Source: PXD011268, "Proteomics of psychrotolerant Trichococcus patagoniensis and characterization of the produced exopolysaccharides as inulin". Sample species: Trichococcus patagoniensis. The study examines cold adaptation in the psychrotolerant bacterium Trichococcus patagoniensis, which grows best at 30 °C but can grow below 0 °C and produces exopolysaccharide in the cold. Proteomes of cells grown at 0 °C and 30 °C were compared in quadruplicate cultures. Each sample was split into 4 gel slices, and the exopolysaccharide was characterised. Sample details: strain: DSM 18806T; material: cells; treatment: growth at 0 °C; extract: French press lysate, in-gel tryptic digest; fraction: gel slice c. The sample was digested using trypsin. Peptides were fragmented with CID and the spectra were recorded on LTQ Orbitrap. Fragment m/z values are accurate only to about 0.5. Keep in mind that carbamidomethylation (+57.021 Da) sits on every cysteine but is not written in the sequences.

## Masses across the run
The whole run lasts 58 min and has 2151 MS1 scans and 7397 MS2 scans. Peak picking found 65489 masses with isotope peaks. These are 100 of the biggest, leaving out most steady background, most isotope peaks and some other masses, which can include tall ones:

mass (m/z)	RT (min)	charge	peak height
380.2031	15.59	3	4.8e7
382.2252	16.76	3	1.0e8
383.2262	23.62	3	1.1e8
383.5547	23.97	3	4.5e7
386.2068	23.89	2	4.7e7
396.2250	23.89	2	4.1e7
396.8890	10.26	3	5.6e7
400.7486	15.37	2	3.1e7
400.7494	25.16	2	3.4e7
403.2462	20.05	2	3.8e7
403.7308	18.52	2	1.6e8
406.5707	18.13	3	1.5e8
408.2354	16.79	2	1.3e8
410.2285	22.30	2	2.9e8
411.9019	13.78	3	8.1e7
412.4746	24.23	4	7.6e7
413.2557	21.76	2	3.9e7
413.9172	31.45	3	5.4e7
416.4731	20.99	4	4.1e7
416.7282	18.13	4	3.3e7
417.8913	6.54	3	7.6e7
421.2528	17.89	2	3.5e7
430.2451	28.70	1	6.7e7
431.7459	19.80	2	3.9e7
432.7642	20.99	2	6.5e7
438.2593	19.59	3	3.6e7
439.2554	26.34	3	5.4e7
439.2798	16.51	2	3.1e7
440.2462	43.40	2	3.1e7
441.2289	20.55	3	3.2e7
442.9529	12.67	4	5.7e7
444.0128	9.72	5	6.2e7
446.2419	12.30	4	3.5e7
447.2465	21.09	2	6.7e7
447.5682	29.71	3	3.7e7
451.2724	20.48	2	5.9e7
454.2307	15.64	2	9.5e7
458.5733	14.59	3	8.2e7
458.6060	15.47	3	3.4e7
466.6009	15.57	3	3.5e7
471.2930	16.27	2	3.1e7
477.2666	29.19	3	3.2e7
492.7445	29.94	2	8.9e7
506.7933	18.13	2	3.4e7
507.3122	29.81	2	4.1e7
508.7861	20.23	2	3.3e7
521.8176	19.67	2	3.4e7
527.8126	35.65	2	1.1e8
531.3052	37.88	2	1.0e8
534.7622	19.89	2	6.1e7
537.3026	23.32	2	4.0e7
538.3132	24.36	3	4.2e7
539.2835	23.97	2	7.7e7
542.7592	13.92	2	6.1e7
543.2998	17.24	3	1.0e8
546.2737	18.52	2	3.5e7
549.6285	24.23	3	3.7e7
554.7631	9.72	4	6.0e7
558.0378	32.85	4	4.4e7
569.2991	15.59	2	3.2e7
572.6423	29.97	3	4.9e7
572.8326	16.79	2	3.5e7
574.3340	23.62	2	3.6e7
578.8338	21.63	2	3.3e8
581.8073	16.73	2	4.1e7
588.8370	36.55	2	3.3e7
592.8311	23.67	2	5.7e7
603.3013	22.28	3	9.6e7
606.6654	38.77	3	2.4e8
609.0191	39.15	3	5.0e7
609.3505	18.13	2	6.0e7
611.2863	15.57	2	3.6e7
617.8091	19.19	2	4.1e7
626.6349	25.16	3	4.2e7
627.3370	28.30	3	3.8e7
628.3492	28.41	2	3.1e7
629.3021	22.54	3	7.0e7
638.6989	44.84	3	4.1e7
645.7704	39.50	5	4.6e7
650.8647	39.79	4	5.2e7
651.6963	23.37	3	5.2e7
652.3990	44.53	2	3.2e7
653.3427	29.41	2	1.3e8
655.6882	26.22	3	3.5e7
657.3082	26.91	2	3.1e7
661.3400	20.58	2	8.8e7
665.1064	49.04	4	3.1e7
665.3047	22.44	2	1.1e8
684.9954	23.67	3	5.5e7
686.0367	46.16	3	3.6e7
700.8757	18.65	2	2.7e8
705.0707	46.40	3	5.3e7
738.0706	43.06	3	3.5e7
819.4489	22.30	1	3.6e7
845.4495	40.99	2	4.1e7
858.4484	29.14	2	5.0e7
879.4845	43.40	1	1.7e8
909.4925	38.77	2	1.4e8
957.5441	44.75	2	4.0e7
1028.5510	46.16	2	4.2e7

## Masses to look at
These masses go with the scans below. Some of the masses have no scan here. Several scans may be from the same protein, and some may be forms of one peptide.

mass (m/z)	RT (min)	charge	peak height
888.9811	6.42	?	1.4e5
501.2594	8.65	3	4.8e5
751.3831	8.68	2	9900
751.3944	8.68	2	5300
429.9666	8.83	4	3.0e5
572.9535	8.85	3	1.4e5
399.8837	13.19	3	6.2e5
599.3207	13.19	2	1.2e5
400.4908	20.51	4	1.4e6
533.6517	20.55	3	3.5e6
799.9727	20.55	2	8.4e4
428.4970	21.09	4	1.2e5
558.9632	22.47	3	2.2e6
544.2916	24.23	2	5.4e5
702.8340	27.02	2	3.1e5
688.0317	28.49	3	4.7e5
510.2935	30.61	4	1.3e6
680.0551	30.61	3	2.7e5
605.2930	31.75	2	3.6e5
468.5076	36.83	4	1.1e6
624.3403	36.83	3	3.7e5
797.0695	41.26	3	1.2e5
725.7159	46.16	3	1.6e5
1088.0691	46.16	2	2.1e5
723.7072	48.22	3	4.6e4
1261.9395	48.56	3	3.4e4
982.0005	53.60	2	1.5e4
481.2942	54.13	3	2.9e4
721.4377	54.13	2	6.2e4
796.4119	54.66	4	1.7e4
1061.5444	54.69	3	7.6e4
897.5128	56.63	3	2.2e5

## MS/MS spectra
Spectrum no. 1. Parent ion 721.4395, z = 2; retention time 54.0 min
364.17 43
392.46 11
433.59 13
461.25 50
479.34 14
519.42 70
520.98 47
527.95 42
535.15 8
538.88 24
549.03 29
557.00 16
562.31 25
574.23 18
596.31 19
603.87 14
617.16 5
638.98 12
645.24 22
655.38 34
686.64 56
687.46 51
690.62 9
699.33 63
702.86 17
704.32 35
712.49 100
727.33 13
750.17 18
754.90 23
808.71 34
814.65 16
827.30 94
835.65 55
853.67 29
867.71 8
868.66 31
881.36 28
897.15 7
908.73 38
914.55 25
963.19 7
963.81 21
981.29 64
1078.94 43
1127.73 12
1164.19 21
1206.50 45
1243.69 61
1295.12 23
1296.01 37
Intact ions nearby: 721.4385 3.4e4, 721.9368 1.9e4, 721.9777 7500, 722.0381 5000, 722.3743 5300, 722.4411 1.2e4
First choice: VVSELINLISNIK
Posterior probability: 99%
Runners-up: none found
Protein: Putative gluconeogenesis factor (C8U37_106122, A0A2T5IME3)
Peak annotations: {"parent-H2O^2+": 712.49, "y11": 1243.69, "y6": 687.46, "y4": 461.25, "b8": 868.66, "y8": 914.55, "y5": 574.23, "y7-H2O^2+": 392.46}

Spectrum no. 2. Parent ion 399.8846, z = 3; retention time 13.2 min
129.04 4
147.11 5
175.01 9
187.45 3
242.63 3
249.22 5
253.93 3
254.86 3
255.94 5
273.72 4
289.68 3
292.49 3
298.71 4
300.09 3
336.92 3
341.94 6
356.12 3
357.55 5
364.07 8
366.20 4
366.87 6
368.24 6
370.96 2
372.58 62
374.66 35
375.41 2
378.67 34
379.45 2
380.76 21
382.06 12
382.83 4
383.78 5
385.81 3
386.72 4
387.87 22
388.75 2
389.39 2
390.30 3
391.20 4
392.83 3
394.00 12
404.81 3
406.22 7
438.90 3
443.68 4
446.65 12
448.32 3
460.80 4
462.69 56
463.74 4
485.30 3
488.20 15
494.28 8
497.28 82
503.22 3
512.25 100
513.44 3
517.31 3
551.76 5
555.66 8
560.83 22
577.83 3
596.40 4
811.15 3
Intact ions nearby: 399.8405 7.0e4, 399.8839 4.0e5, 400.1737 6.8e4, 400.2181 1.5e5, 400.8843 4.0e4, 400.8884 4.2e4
First choice: SSVINTVHNAR
Posterior probability: 99%
Runners-up: none found
Protein: tRNA N6-adenosine threonylcarbamoyltransferase (tsaD, A0A2T5I981)
Peak annotations: {"y9^2+ or b10^2+": 512.25, "y4": 497.28, "y8^2+": 462.69, "parent-H2O^3+": 394.00, "y1 or b2": 175.01, "y10^2+": 555.66, "y7^2+": 406.22, "a2": 147.11, "y5": 596.40, "y5^2+": 298.71}

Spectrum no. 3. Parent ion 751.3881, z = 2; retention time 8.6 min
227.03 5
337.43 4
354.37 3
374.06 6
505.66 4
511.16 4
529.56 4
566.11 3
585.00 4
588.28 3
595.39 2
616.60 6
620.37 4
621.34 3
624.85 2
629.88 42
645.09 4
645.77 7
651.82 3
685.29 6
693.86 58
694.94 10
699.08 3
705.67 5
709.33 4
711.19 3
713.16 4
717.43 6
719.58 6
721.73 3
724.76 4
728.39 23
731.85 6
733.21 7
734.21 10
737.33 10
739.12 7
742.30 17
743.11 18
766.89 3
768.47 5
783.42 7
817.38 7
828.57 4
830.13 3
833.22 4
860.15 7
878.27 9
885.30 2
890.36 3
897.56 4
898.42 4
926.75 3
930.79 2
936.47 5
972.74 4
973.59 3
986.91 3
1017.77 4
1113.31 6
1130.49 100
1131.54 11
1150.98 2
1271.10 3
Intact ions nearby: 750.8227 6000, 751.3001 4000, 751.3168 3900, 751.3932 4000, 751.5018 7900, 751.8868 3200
First choice: DKKPSELSGGEAQR
Posterior probability: 90%
Runners-up: none found
Protein: ABC-type quaternary amine transporter (C8U37_1356, A0A2T5I7J2)
Peak annotations: {"y11": 1130.49, "y13^2+": 693.86, "y12^2+": 629.88, "parent-H2O^2+": 742.30, "y11 13C": 1131.54, "y8": 817.38, "b6": 685.29, "y3": 374.06, "b2-NH3": 227.03, "b8": 885.30}

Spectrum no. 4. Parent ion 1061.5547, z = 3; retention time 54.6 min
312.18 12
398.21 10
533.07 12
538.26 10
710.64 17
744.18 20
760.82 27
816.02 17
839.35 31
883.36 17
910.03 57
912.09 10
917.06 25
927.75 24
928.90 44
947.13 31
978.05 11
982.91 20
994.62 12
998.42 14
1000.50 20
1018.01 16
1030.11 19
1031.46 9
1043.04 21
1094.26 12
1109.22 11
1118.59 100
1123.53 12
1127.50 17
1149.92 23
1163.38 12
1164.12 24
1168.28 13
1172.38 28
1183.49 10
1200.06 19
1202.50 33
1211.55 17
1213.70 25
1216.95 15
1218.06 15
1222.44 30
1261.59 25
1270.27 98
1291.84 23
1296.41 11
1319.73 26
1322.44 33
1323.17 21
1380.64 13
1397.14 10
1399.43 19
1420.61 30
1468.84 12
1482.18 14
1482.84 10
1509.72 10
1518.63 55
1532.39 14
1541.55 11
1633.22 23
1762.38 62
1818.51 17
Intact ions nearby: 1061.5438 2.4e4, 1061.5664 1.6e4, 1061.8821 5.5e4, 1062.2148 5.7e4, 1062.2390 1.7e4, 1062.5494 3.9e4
First choice: YNLEQISVTGLNAETEPSAAALATLSEYVK
Posterior probability: 90%
Runners-up: none found
Protein: Zinc transport system substrate-binding protein (C8U37_1051, A0A2T5IMP8)
Peak annotations: {"y22^2+": 1118.59, "b25-H2O^2+": 1270.27, "b16": 1762.38, "y8": 910.03, "b29^2+": 1518.63, "y24-H2O^2+": 1202.50, "b8": 947.13, "y7": 839.35, "y14": 1420.61, "b23^2+": 1172.38, "y19^2+": 982.91, "y14^2+": 710.64, "y24^2+": 1211.55, "b14": 1532.39, "y23^2+": 1168.28, "b28^2+": 1468.84, "y10": 1094.26, "b23-H2O^2+": 1163.38}

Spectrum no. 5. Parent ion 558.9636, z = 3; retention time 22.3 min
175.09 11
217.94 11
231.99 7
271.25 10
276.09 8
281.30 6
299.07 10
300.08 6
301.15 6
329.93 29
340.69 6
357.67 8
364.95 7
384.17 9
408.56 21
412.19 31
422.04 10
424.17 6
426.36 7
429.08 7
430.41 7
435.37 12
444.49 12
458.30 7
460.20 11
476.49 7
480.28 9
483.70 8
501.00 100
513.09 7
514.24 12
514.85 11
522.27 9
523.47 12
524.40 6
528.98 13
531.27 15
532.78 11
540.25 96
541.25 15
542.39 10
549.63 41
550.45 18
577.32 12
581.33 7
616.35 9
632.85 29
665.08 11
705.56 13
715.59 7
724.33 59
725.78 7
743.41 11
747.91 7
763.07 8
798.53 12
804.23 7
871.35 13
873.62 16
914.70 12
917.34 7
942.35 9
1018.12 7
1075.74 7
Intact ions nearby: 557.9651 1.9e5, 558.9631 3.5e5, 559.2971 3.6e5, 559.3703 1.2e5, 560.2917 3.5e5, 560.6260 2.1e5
First choice: unknown

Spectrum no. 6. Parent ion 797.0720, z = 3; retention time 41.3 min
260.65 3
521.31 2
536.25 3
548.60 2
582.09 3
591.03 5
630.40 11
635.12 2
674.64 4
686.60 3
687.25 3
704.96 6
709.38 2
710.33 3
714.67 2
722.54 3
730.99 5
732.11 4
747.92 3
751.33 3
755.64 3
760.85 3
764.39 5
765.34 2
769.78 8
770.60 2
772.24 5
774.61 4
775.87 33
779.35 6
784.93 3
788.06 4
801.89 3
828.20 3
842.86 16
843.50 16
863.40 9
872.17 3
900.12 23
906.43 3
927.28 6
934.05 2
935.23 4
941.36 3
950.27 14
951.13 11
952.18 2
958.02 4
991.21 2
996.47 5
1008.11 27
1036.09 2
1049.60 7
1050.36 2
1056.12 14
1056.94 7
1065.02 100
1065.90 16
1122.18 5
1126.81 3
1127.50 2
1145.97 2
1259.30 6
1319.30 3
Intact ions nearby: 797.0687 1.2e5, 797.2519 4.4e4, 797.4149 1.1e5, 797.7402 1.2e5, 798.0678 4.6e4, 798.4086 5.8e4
First choice: M(ox)INDTNPDFVWIGLGAPKQEK
Posterior probability: 90%
Runners-up: none found
Protein: N-acetylglucosaminyldiphosphoundecaprenol N-acetyl-beta-D-mannosaminyltransferase (C8U37_10236, A0A2T5IQ26)
Peak annotations: {"y19^2+": 1065.02, "y18^2+": 1008.11, "y16^2+ or b8-NH3": 900.12, "y15^2+": 842.86, "y17^2+": 950.27, "y19-H2O^2+": 1056.12, "b6": 704.96, "y9": 927.28, "b5": 591.03, "b10^2+": 582.09}

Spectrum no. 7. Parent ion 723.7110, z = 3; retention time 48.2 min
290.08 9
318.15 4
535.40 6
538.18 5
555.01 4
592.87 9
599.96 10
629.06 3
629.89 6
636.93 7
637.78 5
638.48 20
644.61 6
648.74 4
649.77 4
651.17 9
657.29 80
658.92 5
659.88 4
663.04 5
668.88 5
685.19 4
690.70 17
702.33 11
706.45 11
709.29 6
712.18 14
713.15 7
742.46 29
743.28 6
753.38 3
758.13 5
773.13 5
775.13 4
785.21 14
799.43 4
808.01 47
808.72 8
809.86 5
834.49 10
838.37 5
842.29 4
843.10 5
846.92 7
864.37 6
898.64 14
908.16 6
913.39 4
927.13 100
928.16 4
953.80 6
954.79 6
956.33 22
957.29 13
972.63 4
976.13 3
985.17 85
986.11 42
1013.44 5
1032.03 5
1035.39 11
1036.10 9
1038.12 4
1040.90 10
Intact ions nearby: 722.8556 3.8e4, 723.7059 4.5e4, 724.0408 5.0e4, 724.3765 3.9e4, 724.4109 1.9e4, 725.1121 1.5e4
First choice: VTGPSLMGEIFNISAEKGYR
Posterior probability: 90%
Runners-up: none found
Protein: N-acetylglucosaminyldiphosphoundecaprenol N-acetyl-beta-D-mannosaminyltransferase (C8U37_10236, A0A2T5IQ26)
Peak annotations: {"y18^2+": 985.17, "y18^3+": 657.29, "y14^2+": 808.01, "y13^2+": 742.46, "y17^2+": 956.33, "y19^3+": 690.70, "y19^2+": 1035.39, "y6-NH3": 706.45, "y10^2+": 592.87}

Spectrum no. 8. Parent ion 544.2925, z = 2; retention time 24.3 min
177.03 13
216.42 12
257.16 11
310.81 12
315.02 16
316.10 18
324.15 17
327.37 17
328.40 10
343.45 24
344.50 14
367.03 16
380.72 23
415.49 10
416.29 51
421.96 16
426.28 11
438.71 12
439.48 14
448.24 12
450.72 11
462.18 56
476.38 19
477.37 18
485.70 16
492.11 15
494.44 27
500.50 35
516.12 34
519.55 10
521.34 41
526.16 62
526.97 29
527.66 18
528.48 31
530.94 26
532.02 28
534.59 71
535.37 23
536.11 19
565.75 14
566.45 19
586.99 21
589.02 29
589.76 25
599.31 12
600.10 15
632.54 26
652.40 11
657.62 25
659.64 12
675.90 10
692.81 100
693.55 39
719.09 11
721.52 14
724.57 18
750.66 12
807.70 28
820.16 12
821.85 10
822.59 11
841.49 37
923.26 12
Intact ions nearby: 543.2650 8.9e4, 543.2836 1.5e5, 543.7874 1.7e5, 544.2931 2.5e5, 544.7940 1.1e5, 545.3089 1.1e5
First choice: not identified

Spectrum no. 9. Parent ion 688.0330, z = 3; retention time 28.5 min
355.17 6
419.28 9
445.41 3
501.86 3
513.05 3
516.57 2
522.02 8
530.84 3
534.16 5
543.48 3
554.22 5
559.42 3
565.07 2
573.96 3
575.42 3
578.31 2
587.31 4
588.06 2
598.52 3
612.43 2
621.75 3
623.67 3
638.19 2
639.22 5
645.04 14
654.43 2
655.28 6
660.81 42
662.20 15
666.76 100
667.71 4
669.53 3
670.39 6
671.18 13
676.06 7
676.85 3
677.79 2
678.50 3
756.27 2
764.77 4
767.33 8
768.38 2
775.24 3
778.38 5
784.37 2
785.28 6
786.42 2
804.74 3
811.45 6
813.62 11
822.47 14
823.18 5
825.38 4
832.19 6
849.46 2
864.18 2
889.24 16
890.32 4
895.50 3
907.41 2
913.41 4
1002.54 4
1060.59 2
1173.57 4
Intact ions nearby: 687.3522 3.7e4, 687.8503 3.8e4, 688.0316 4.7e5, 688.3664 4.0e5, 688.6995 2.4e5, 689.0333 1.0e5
First choice: TIGYVIQS(fo)IGLFPHM(ox)DVK
Posterior probability: 35%
Runners-up: other (confidence 65%)
Protein: ABC-type quaternary amine transporter (C8U37_1356, A0A2T5I7J2), if the peptide is right
Peak annotations: {"b12^2+": 660.81, "y7": 889.24, "y5": 645.04, "b5": 534.16, "b11": 1173.57, "y13^2+": 764.77, "b7": 775.24, "b10": 1060.59}

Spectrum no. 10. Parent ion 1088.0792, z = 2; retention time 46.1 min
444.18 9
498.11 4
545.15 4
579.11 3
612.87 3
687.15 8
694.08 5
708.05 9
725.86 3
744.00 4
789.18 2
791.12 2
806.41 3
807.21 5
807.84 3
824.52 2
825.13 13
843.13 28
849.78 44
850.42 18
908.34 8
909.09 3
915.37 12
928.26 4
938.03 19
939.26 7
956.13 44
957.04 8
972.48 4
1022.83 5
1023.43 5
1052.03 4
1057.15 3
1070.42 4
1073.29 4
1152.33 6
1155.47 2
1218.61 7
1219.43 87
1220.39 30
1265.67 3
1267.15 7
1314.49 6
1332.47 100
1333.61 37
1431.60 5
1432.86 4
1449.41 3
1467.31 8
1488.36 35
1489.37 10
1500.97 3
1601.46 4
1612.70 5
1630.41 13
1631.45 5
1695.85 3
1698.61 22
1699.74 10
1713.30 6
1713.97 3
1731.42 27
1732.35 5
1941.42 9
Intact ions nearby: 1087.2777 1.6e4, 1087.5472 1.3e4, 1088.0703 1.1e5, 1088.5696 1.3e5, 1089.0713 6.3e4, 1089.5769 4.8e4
First choice: TEDMPIGVLPVDSIYTPISK
Posterior probability: 99%
Runners-up: none found
Protein: DNA-directed RNA polymerase subunit alpha (rpoA, A0A2T5IP77)
Peak annotations: {"y12": 1332.47, "y11": 1219.43, "y16^2+": 849.78, "b9": 956.13, "y12 13C": 1333.61, "y14": 1488.36, "y11 13C": 1220.39, "b8": 843.13, "b16": 1731.42, "y16": 1698.61, "b9-H2O": 938.03, "b15": 1630.41, "b8-H2O": 825.13, "y17^2+": 915.37, "y14 13C": 1489.37, "y16 13C": 1699.74, "y4": 444.18, "y6": 708.05, "b9 13C": 957.04, "b14": 1467.31, "b6": 687.15, "y8": 908.34, "b12": 1267.15, "y12-H2O": 1314.49, "b11": 1152.33, "y13": 1431.60, "b15 13C": 1631.45, "b16 13C": 1732.35, "y9": 1023.43, "y15": 1601.46, "y5": 545.15, "a9": 928.26, "b7": 744.00, "b7-H2O": 725.86, "b14-H2O": 1449.41}

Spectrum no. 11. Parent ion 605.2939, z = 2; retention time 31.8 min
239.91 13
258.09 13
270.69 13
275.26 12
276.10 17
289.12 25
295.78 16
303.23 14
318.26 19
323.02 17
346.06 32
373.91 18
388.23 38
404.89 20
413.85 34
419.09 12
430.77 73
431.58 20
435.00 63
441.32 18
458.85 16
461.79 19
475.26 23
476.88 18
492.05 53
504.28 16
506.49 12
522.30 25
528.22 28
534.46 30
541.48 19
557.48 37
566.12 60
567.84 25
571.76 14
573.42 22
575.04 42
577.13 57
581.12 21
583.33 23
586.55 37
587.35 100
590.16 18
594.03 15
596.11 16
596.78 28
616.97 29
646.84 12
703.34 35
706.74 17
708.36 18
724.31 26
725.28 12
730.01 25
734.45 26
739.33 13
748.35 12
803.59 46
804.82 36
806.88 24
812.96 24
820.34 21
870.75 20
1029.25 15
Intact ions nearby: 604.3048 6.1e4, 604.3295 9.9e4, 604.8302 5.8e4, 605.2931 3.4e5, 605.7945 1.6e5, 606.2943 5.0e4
First choice: DGSFDIIGETR
Posterior probability: 98%
Runners-up: none found
Protein: tRNA N6-adenosine threonylcarbamoyltransferase (tsaD, A0A2T5I981)
Peak annotations: {"y7": 803.59, "b5": 522.30, "y2": 276.10, "b5-H2O": 504.28, "b7": 748.35}

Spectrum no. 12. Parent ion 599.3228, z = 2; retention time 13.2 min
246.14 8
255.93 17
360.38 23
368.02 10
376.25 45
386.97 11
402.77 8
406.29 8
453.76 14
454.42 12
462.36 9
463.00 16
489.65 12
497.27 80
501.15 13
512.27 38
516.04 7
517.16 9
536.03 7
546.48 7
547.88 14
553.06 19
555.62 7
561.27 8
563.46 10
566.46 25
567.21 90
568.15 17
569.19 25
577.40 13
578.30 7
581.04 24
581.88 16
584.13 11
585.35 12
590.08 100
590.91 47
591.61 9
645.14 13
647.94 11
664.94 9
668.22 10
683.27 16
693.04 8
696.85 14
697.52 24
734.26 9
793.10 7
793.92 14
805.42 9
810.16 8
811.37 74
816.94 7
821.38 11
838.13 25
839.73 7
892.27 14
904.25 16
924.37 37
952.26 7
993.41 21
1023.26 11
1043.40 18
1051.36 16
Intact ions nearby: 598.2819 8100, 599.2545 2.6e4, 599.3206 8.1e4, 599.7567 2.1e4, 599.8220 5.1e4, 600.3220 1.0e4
Same neutral mass as scan 2, in a different charge state and at about the same time. The peaks in common include that scan's y4, y7^2+ and y8^2+.
First choice: SSVINTVHNAR
Posterior probability: 99%
Runners-up: none found
Protein: tRNA N6-adenosine threonylcarbamoyltransferase (tsaD, A0A2T5I981)
Peak annotations: {"parent-H2O^2+": 590.08, "y4": 497.27, "y7": 811.37, "y9^2+ or b10^2+": 512.27, "y8": 924.37, "y6": 697.52, "y3": 360.38, "y8^2+": 463.00, "b7-H2O": 683.27, "b5": 501.15, "b6-NH3": 585.35, "b8-NH3": 821.38, "y7^2+": 406.29, "b9": 952.26}

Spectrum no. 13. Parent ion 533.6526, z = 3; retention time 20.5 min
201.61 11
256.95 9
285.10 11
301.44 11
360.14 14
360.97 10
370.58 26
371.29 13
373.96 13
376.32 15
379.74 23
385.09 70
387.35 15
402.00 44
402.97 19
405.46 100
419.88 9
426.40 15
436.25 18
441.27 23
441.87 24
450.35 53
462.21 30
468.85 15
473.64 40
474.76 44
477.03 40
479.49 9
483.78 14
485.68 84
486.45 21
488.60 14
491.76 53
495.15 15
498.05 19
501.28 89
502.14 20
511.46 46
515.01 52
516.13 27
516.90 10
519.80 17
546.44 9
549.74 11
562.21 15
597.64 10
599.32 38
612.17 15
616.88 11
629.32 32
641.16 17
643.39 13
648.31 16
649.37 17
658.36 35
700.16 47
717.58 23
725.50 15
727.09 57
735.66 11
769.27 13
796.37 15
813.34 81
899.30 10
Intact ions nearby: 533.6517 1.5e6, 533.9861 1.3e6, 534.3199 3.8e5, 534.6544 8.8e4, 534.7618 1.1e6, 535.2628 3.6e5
First choice: KRPYIQIAQVPASK
Posterior probability: 99%
Runners-up: none found
Protein: Acetyl-coenzyme A carboxylase carboxyl transferase subunit beta (accD, A0A2T5IKG7)
Peak annotations: {"y5": 501.28, "b8^2+": 485.68, "y8": 813.34, "b13^2+": 727.09, "b7^2+": 450.35, "y7": 700.16, "y4": 402.00, "b10^2+": 599.32, "b5": 658.36, "y6": 629.32, "y5 13C": 502.14, "b9^2+": 549.74, "b2": 285.10}

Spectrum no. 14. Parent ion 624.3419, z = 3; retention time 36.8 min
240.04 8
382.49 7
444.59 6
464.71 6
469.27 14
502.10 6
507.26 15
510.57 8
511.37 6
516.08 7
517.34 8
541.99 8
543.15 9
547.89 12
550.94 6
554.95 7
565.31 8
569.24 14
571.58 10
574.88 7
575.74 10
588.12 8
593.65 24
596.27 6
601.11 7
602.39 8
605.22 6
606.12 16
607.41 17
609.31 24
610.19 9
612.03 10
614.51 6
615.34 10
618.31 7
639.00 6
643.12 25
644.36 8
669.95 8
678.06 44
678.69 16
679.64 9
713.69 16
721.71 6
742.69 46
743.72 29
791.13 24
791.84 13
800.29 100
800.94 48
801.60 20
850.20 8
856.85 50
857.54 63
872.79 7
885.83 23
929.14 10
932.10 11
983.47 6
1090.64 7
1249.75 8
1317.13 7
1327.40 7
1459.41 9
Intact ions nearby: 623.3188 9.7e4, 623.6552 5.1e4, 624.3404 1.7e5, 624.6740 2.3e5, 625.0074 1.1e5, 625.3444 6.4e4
First choice: TGLDEAVVTGAAFINKHK
Posterior probability: 99%
Runners-up: none found
Protein: Acetyl-coenzyme A carboxylase carboxyl transferase subunit beta (accD, A0A2T5IKG7)
Peak annotations: {"y15^2+": 800.29, "y7": 857.54, "y16^2+": 856.85, "y14^2+": 742.69, "y13^2+": 678.06, "y12^2+": 643.12, "y11^2+": 593.65, "y17^2+": 885.83, "b6-H2O": 569.24, "b17^3+": 575.74, "b12^2+": 543.15, "b5": 516.08, "y8^2+": 464.71}

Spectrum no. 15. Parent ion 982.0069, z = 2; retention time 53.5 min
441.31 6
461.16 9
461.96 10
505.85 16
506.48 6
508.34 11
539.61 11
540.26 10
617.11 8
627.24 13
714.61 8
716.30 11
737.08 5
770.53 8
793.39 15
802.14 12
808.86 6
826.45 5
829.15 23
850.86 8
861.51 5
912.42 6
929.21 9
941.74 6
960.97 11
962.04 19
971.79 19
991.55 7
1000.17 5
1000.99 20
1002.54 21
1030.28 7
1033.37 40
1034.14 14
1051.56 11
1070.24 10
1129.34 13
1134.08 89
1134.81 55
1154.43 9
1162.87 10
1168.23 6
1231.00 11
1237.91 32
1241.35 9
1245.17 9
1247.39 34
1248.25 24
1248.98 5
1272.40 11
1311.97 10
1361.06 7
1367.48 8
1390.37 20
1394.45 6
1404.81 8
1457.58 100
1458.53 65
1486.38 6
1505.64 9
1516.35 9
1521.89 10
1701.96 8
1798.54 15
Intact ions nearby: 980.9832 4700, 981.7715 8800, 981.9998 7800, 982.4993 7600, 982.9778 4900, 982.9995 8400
First choice: YVDGAPLITATFSSVFM(ox)K
Posterior probability: 99%
Runners-up: none found
Protein: Uncharacterized protein DUF4878 (C8U37_10853, A0A2T5IKY1)
Peak annotations: {"y13": 1457.58, "y10": 1134.08, "y13 13C": 1458.53, "y9": 1033.37, "y11": 1247.39, "y11 13C": 1248.25, "b8": 829.15, "y8": 962.04, "b5": 505.85, "y15^2+": 793.39, "b17-H2O": 1798.54, "y5": 627.24, "b7": 716.30, "y4": 540.26, "y16^2+": 850.86, "b9-H2O": 912.42}

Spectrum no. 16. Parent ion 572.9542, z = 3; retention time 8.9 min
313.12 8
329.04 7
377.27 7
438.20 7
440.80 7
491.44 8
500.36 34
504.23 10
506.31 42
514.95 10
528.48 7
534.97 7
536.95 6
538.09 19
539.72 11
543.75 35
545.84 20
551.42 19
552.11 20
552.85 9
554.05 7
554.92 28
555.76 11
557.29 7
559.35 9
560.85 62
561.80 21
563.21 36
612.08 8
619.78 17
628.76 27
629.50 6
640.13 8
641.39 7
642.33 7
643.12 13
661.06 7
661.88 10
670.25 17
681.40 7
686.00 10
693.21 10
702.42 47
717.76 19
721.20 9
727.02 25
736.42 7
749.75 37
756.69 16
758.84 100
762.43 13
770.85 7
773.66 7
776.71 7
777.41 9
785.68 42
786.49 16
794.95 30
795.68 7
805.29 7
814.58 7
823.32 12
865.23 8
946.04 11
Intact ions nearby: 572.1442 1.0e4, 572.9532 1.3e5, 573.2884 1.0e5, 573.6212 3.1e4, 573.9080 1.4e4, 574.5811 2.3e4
First choice: AEIM(ox)VEKEETHKEK
Posterior probability: 99%
Runners-up: none found
Protein: DNA-directed RNA polymerase subunit alpha (rpoA, A0A2T5IP77)
Peak annotations: {"y12^2+": 758.84, "y11^2+": 702.42, "b13^2+": 785.68, "y10^2+": 628.76, "y13^2+": 823.32, "y8^2+": 514.95}

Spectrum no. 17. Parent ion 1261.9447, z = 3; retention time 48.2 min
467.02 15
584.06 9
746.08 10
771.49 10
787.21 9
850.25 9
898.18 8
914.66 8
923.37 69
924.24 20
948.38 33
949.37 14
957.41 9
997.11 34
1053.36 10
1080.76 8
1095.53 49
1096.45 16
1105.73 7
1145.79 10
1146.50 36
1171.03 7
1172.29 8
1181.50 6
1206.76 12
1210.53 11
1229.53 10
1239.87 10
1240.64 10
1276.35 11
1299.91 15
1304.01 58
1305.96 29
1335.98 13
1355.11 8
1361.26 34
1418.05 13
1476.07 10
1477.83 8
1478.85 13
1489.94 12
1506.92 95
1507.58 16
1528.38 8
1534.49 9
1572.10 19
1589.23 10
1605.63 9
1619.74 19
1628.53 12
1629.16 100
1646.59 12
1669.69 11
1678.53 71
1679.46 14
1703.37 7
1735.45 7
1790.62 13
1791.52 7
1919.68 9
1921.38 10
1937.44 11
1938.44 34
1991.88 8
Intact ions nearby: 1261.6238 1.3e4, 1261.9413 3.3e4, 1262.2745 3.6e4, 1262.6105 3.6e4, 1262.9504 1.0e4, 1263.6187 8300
First choice: ISNIVDEGSFDEWN(deam)ALM(ox)PEENPLAFPGYENKLK
Posterior probability: 55%
Runners-up: ISNIVDEGSFDEWNALM(ox)PEENPLAFPGYENKLK picked at isotope +1 (confidence 20%); ISNIVDEGSFDEWNALM(ox)PEENPLAFPGYEN(deam)KLK (confidence 10%); other (confidence 15%)
Protein: Acetyl-coenzyme A carboxylase carboxyl transferase subunit beta (accD, A0A2T5IKG7)
Peak annotations, assuming the first: {"y28^2+": 1629.16, "y26^2+": 1506.92, "b15 or y29^2+": 1678.53, "y16^2+": 923.37, "y22^2+": 1304.01, "y9": 1095.53, "y20^2+": 1146.50, "y17^2+": 997.11, "y23^2+": 1361.26, "b17": 1938.44, "y8": 948.38, "y27^2+": 1572.10, "y14": 1619.74, "y9 13C": 1096.45, "y8 13C": 949.37, "b24-H2O^2+": 1335.98, "y25^2+": 1478.85, "y29-H2O^2+": 1669.69, "y13^2+": 746.08, "y18^2+": 1053.36, "b7": 771.49, "y21^2+": 1239.87, "b9-NH3": 898.18, "y30^2+": 1735.45}

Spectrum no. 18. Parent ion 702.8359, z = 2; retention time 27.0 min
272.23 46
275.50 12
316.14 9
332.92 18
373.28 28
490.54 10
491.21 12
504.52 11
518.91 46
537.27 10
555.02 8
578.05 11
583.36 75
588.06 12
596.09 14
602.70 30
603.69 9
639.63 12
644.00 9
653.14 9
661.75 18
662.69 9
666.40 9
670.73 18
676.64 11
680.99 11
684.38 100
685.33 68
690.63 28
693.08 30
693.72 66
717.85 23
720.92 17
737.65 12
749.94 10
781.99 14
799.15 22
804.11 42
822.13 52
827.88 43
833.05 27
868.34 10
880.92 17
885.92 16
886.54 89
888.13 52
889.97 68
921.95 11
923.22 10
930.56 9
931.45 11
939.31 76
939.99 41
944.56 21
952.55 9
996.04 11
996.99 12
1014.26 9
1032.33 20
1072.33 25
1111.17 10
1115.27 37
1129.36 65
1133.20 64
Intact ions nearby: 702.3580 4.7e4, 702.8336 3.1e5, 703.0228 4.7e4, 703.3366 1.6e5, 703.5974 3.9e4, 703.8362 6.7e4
First choice: M(ox)QGWSDTPLTPR
Posterior probability: 99%
Runners-up: none found
Protein: Putative phosphoglycerate mutase (C8U37_105174, A0A2T5IN77)
Peak annotations: {"y6": 684.38, "y8": 886.54, "y5": 583.36, "parent-H2O^2+": 693.72, "y10": 1129.36, "b10": 1133.20, "b7": 822.13, "y2": 272.23, "b4": 518.91, "b7-H2O": 804.11, "b10-H2O": 1115.27, "y3": 373.28, "y9": 1072.33, "y7": 799.15, "b9": 1032.33, "b3": 332.92, "b6": 720.92, "b5-H2O": 588.06, "a5": 578.05, "b9-H2O": 1014.26}

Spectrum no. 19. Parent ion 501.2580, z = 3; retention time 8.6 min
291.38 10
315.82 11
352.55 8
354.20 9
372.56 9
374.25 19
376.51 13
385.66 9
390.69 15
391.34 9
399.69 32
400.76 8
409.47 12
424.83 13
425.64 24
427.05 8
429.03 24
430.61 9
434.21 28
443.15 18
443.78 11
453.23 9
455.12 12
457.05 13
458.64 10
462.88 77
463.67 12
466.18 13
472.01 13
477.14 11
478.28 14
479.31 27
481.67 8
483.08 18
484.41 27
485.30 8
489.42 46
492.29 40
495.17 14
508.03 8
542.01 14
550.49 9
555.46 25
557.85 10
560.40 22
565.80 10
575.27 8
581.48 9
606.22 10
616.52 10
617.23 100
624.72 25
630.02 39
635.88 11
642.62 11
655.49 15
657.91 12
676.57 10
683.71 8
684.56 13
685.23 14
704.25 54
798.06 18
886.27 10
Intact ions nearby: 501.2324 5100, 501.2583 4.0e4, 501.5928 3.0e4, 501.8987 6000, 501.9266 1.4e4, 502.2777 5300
Same neutral mass as scan 3, at another charge and at about the same time. The peaks in common include that scan's b6, y3 and y12^2+.
First choice: DKKPSELSGGEAQR
Posterior probability: 99%
Runners-up: none found
Protein: ABC-type quaternary amine transporter (C8U37_1356, A0A2T5I7J2)
Peak annotations: {"y6": 617.23, "y13^3+ or b9-H2O^2+": 462.88, "y7": 704.25, "y12^2+": 630.02, "b7^2+": 399.69, "y5": 560.40, "y3": 374.25, "b6": 685.23, "b9^2+": 472.01, "y8^2+": 409.47, "y11^2+": 565.80, "y7^2+": 352.55}

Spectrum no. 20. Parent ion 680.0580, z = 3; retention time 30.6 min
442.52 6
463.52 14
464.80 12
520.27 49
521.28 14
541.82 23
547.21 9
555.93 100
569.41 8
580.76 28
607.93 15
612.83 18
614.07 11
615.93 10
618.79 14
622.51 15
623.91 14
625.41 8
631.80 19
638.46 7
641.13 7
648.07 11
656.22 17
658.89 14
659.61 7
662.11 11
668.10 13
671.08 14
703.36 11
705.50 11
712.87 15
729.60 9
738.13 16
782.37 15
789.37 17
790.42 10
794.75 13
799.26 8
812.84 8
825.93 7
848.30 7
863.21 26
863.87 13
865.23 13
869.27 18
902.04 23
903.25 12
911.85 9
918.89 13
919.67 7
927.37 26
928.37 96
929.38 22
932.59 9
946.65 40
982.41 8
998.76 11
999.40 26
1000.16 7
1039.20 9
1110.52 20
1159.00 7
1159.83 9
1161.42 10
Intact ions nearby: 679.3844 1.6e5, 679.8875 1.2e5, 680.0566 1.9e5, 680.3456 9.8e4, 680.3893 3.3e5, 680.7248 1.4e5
First choice: ALQHLLLLHAPAEKAGEVQ
Posterior probability: 99%
Runners-up: none found
Protein: Acetyl-coenzyme A carboxylase carboxyl transferase subunit beta (accD, A0A2T5IKG7)
Peak annotations: {"b10^2+": 555.93, "y9": 928.37, "b9^2+": 520.27, "b18^2+": 946.65, "y17^2+": 927.37, "y10": 999.40, "y9 13C": 929.38, "b10": 1110.52, "b7": 789.37, "y16^2+": 863.87, "y9^2+": 464.80, "b7 13C": 790.42, "y10-NH3": 982.41, "y12^2+": 625.41}

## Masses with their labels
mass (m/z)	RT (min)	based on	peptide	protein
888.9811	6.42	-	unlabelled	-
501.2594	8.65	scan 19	DKKPSELSGGEAQR	ABC-type quaternary amine transporter (A0A2T5I7J2)
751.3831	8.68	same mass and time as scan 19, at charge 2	DKKPSELSGGEAQR	ABC-type quaternary amine transporter (A0A2T5I7J2)
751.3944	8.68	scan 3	DKKPSELSGGEAQR	ABC-type quaternary amine transporter (A0A2T5I7J2)
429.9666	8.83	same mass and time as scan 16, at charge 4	AEIM(ox)VEKEETHKEK	rpoA
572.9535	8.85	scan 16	AEIM(ox)VEKEETHKEK	rpoA
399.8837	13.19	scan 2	SSVINTVHNAR	tsaD
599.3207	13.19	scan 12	SSVINTVHNAR	tsaD
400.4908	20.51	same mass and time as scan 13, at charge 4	KRPYIQIAQVPASK	accD
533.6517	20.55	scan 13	KRPYIQIAQVPASK	accD
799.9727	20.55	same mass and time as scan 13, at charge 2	KRPYIQIAQVPASK	accD
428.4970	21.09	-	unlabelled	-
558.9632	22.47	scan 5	unlabelled	-
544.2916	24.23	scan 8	unlabelled	-
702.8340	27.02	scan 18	M(ox)QGWSDTPLTPR	Putative phosphoglycerate mutase (A0A2T5IN77)
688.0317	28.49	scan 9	TIGYVIQS(fo)IGLFPHM(ox)DVK (only a guess)	ABC-type quaternary amine transporter (A0A2T5I7J2), if the peptide is right
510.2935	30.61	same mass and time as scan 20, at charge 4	ALQHLLLLHAPAEKAGEVQ	accD
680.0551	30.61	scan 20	ALQHLLLLHAPAEKAGEVQ	accD
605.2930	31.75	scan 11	DGSFDIIGETR	tsaD
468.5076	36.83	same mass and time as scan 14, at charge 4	TGLDEAVVTGAAFINKHK	accD
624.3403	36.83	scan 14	TGLDEAVVTGAAFINKHK	accD
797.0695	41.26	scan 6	M(ox)INDTNPDFVWIGLGAPKQEK	N-acetylglucosaminyldiphosphoundecaprenol N-acetyl-beta-D-mannosaminyltransferase (A0A2T5IQ26)
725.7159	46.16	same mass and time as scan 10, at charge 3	TEDMPIGVLPVDSIYTPISK	rpoA
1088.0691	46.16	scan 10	TEDMPIGVLPVDSIYTPISK	rpoA
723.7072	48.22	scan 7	VTGPSLMGEIFNISAEKGYR	N-acetylglucosaminyldiphosphoundecaprenol N-acetyl-beta-D-mannosaminyltransferase (A0A2T5IQ26)
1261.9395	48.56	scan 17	ISNIVDEGSFDEWN(deam)ALM(ox)PEENPLAFPGYENKLK (modification uncertain)	accD
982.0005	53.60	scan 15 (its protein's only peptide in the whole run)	YVDGAPLITATFSSVFM(ox)K	Uncharacterized protein DUF4878 (A0A2T5IKY1) (rests on one peptide)
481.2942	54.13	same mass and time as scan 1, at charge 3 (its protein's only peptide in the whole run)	VVSELINLISNIK	Putative gluconeogenesis factor (A0A2T5IME3) (rests on one peptide)
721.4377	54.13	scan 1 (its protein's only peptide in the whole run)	VVSELINLISNIK	Putative gluconeogenesis factor (A0A2T5IME3) (rests on one peptide)
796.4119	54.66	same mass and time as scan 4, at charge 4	YNLEQISVTGLNAETEPSAAALATLSEYVK	Zinc transport system substrate-binding protein (A0A2T5IMP8)
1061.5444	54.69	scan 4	YNLEQISVTGLNAETEPSAAALATLSEYVK	Zinc transport system substrate-binding protein (A0A2T5IMP8)
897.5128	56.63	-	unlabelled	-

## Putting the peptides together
- Scans 2, 11 and 12: 2 peptides of tRNA N6-adenosine threonylcarbamoyltransferase (tsaD, A0A2T5I981). These scans cover residues 152-162 and 219-229 of its 340 residues.
- Scans 6 and 7: 2 peptides of N-acetylglucosaminyldiphosphoundecaprenol N-acetyl-beta-D-mannosaminyltransferase (C8U37_10236, A0A2T5IQ26). These scans cover residues 120-139 and 188-208 of its 279 residues.
- Scans 10 and 16: 2 peptides of DNA-directed RNA polymerase subunit alpha (rpoA, A0A2T5IP77). These scans cover residues 156-175 and 234-247 of its 314 residues.
- Scans 13, 14, 17 and 20: 4 peptides of Acetyl-coenzyme A carboxylase carboxyl transferase subunit beta (accD, A0A2T5IKG7). These scans cover residues 6-19, 68-100, 106-123 and 273-291 of its 291 residues.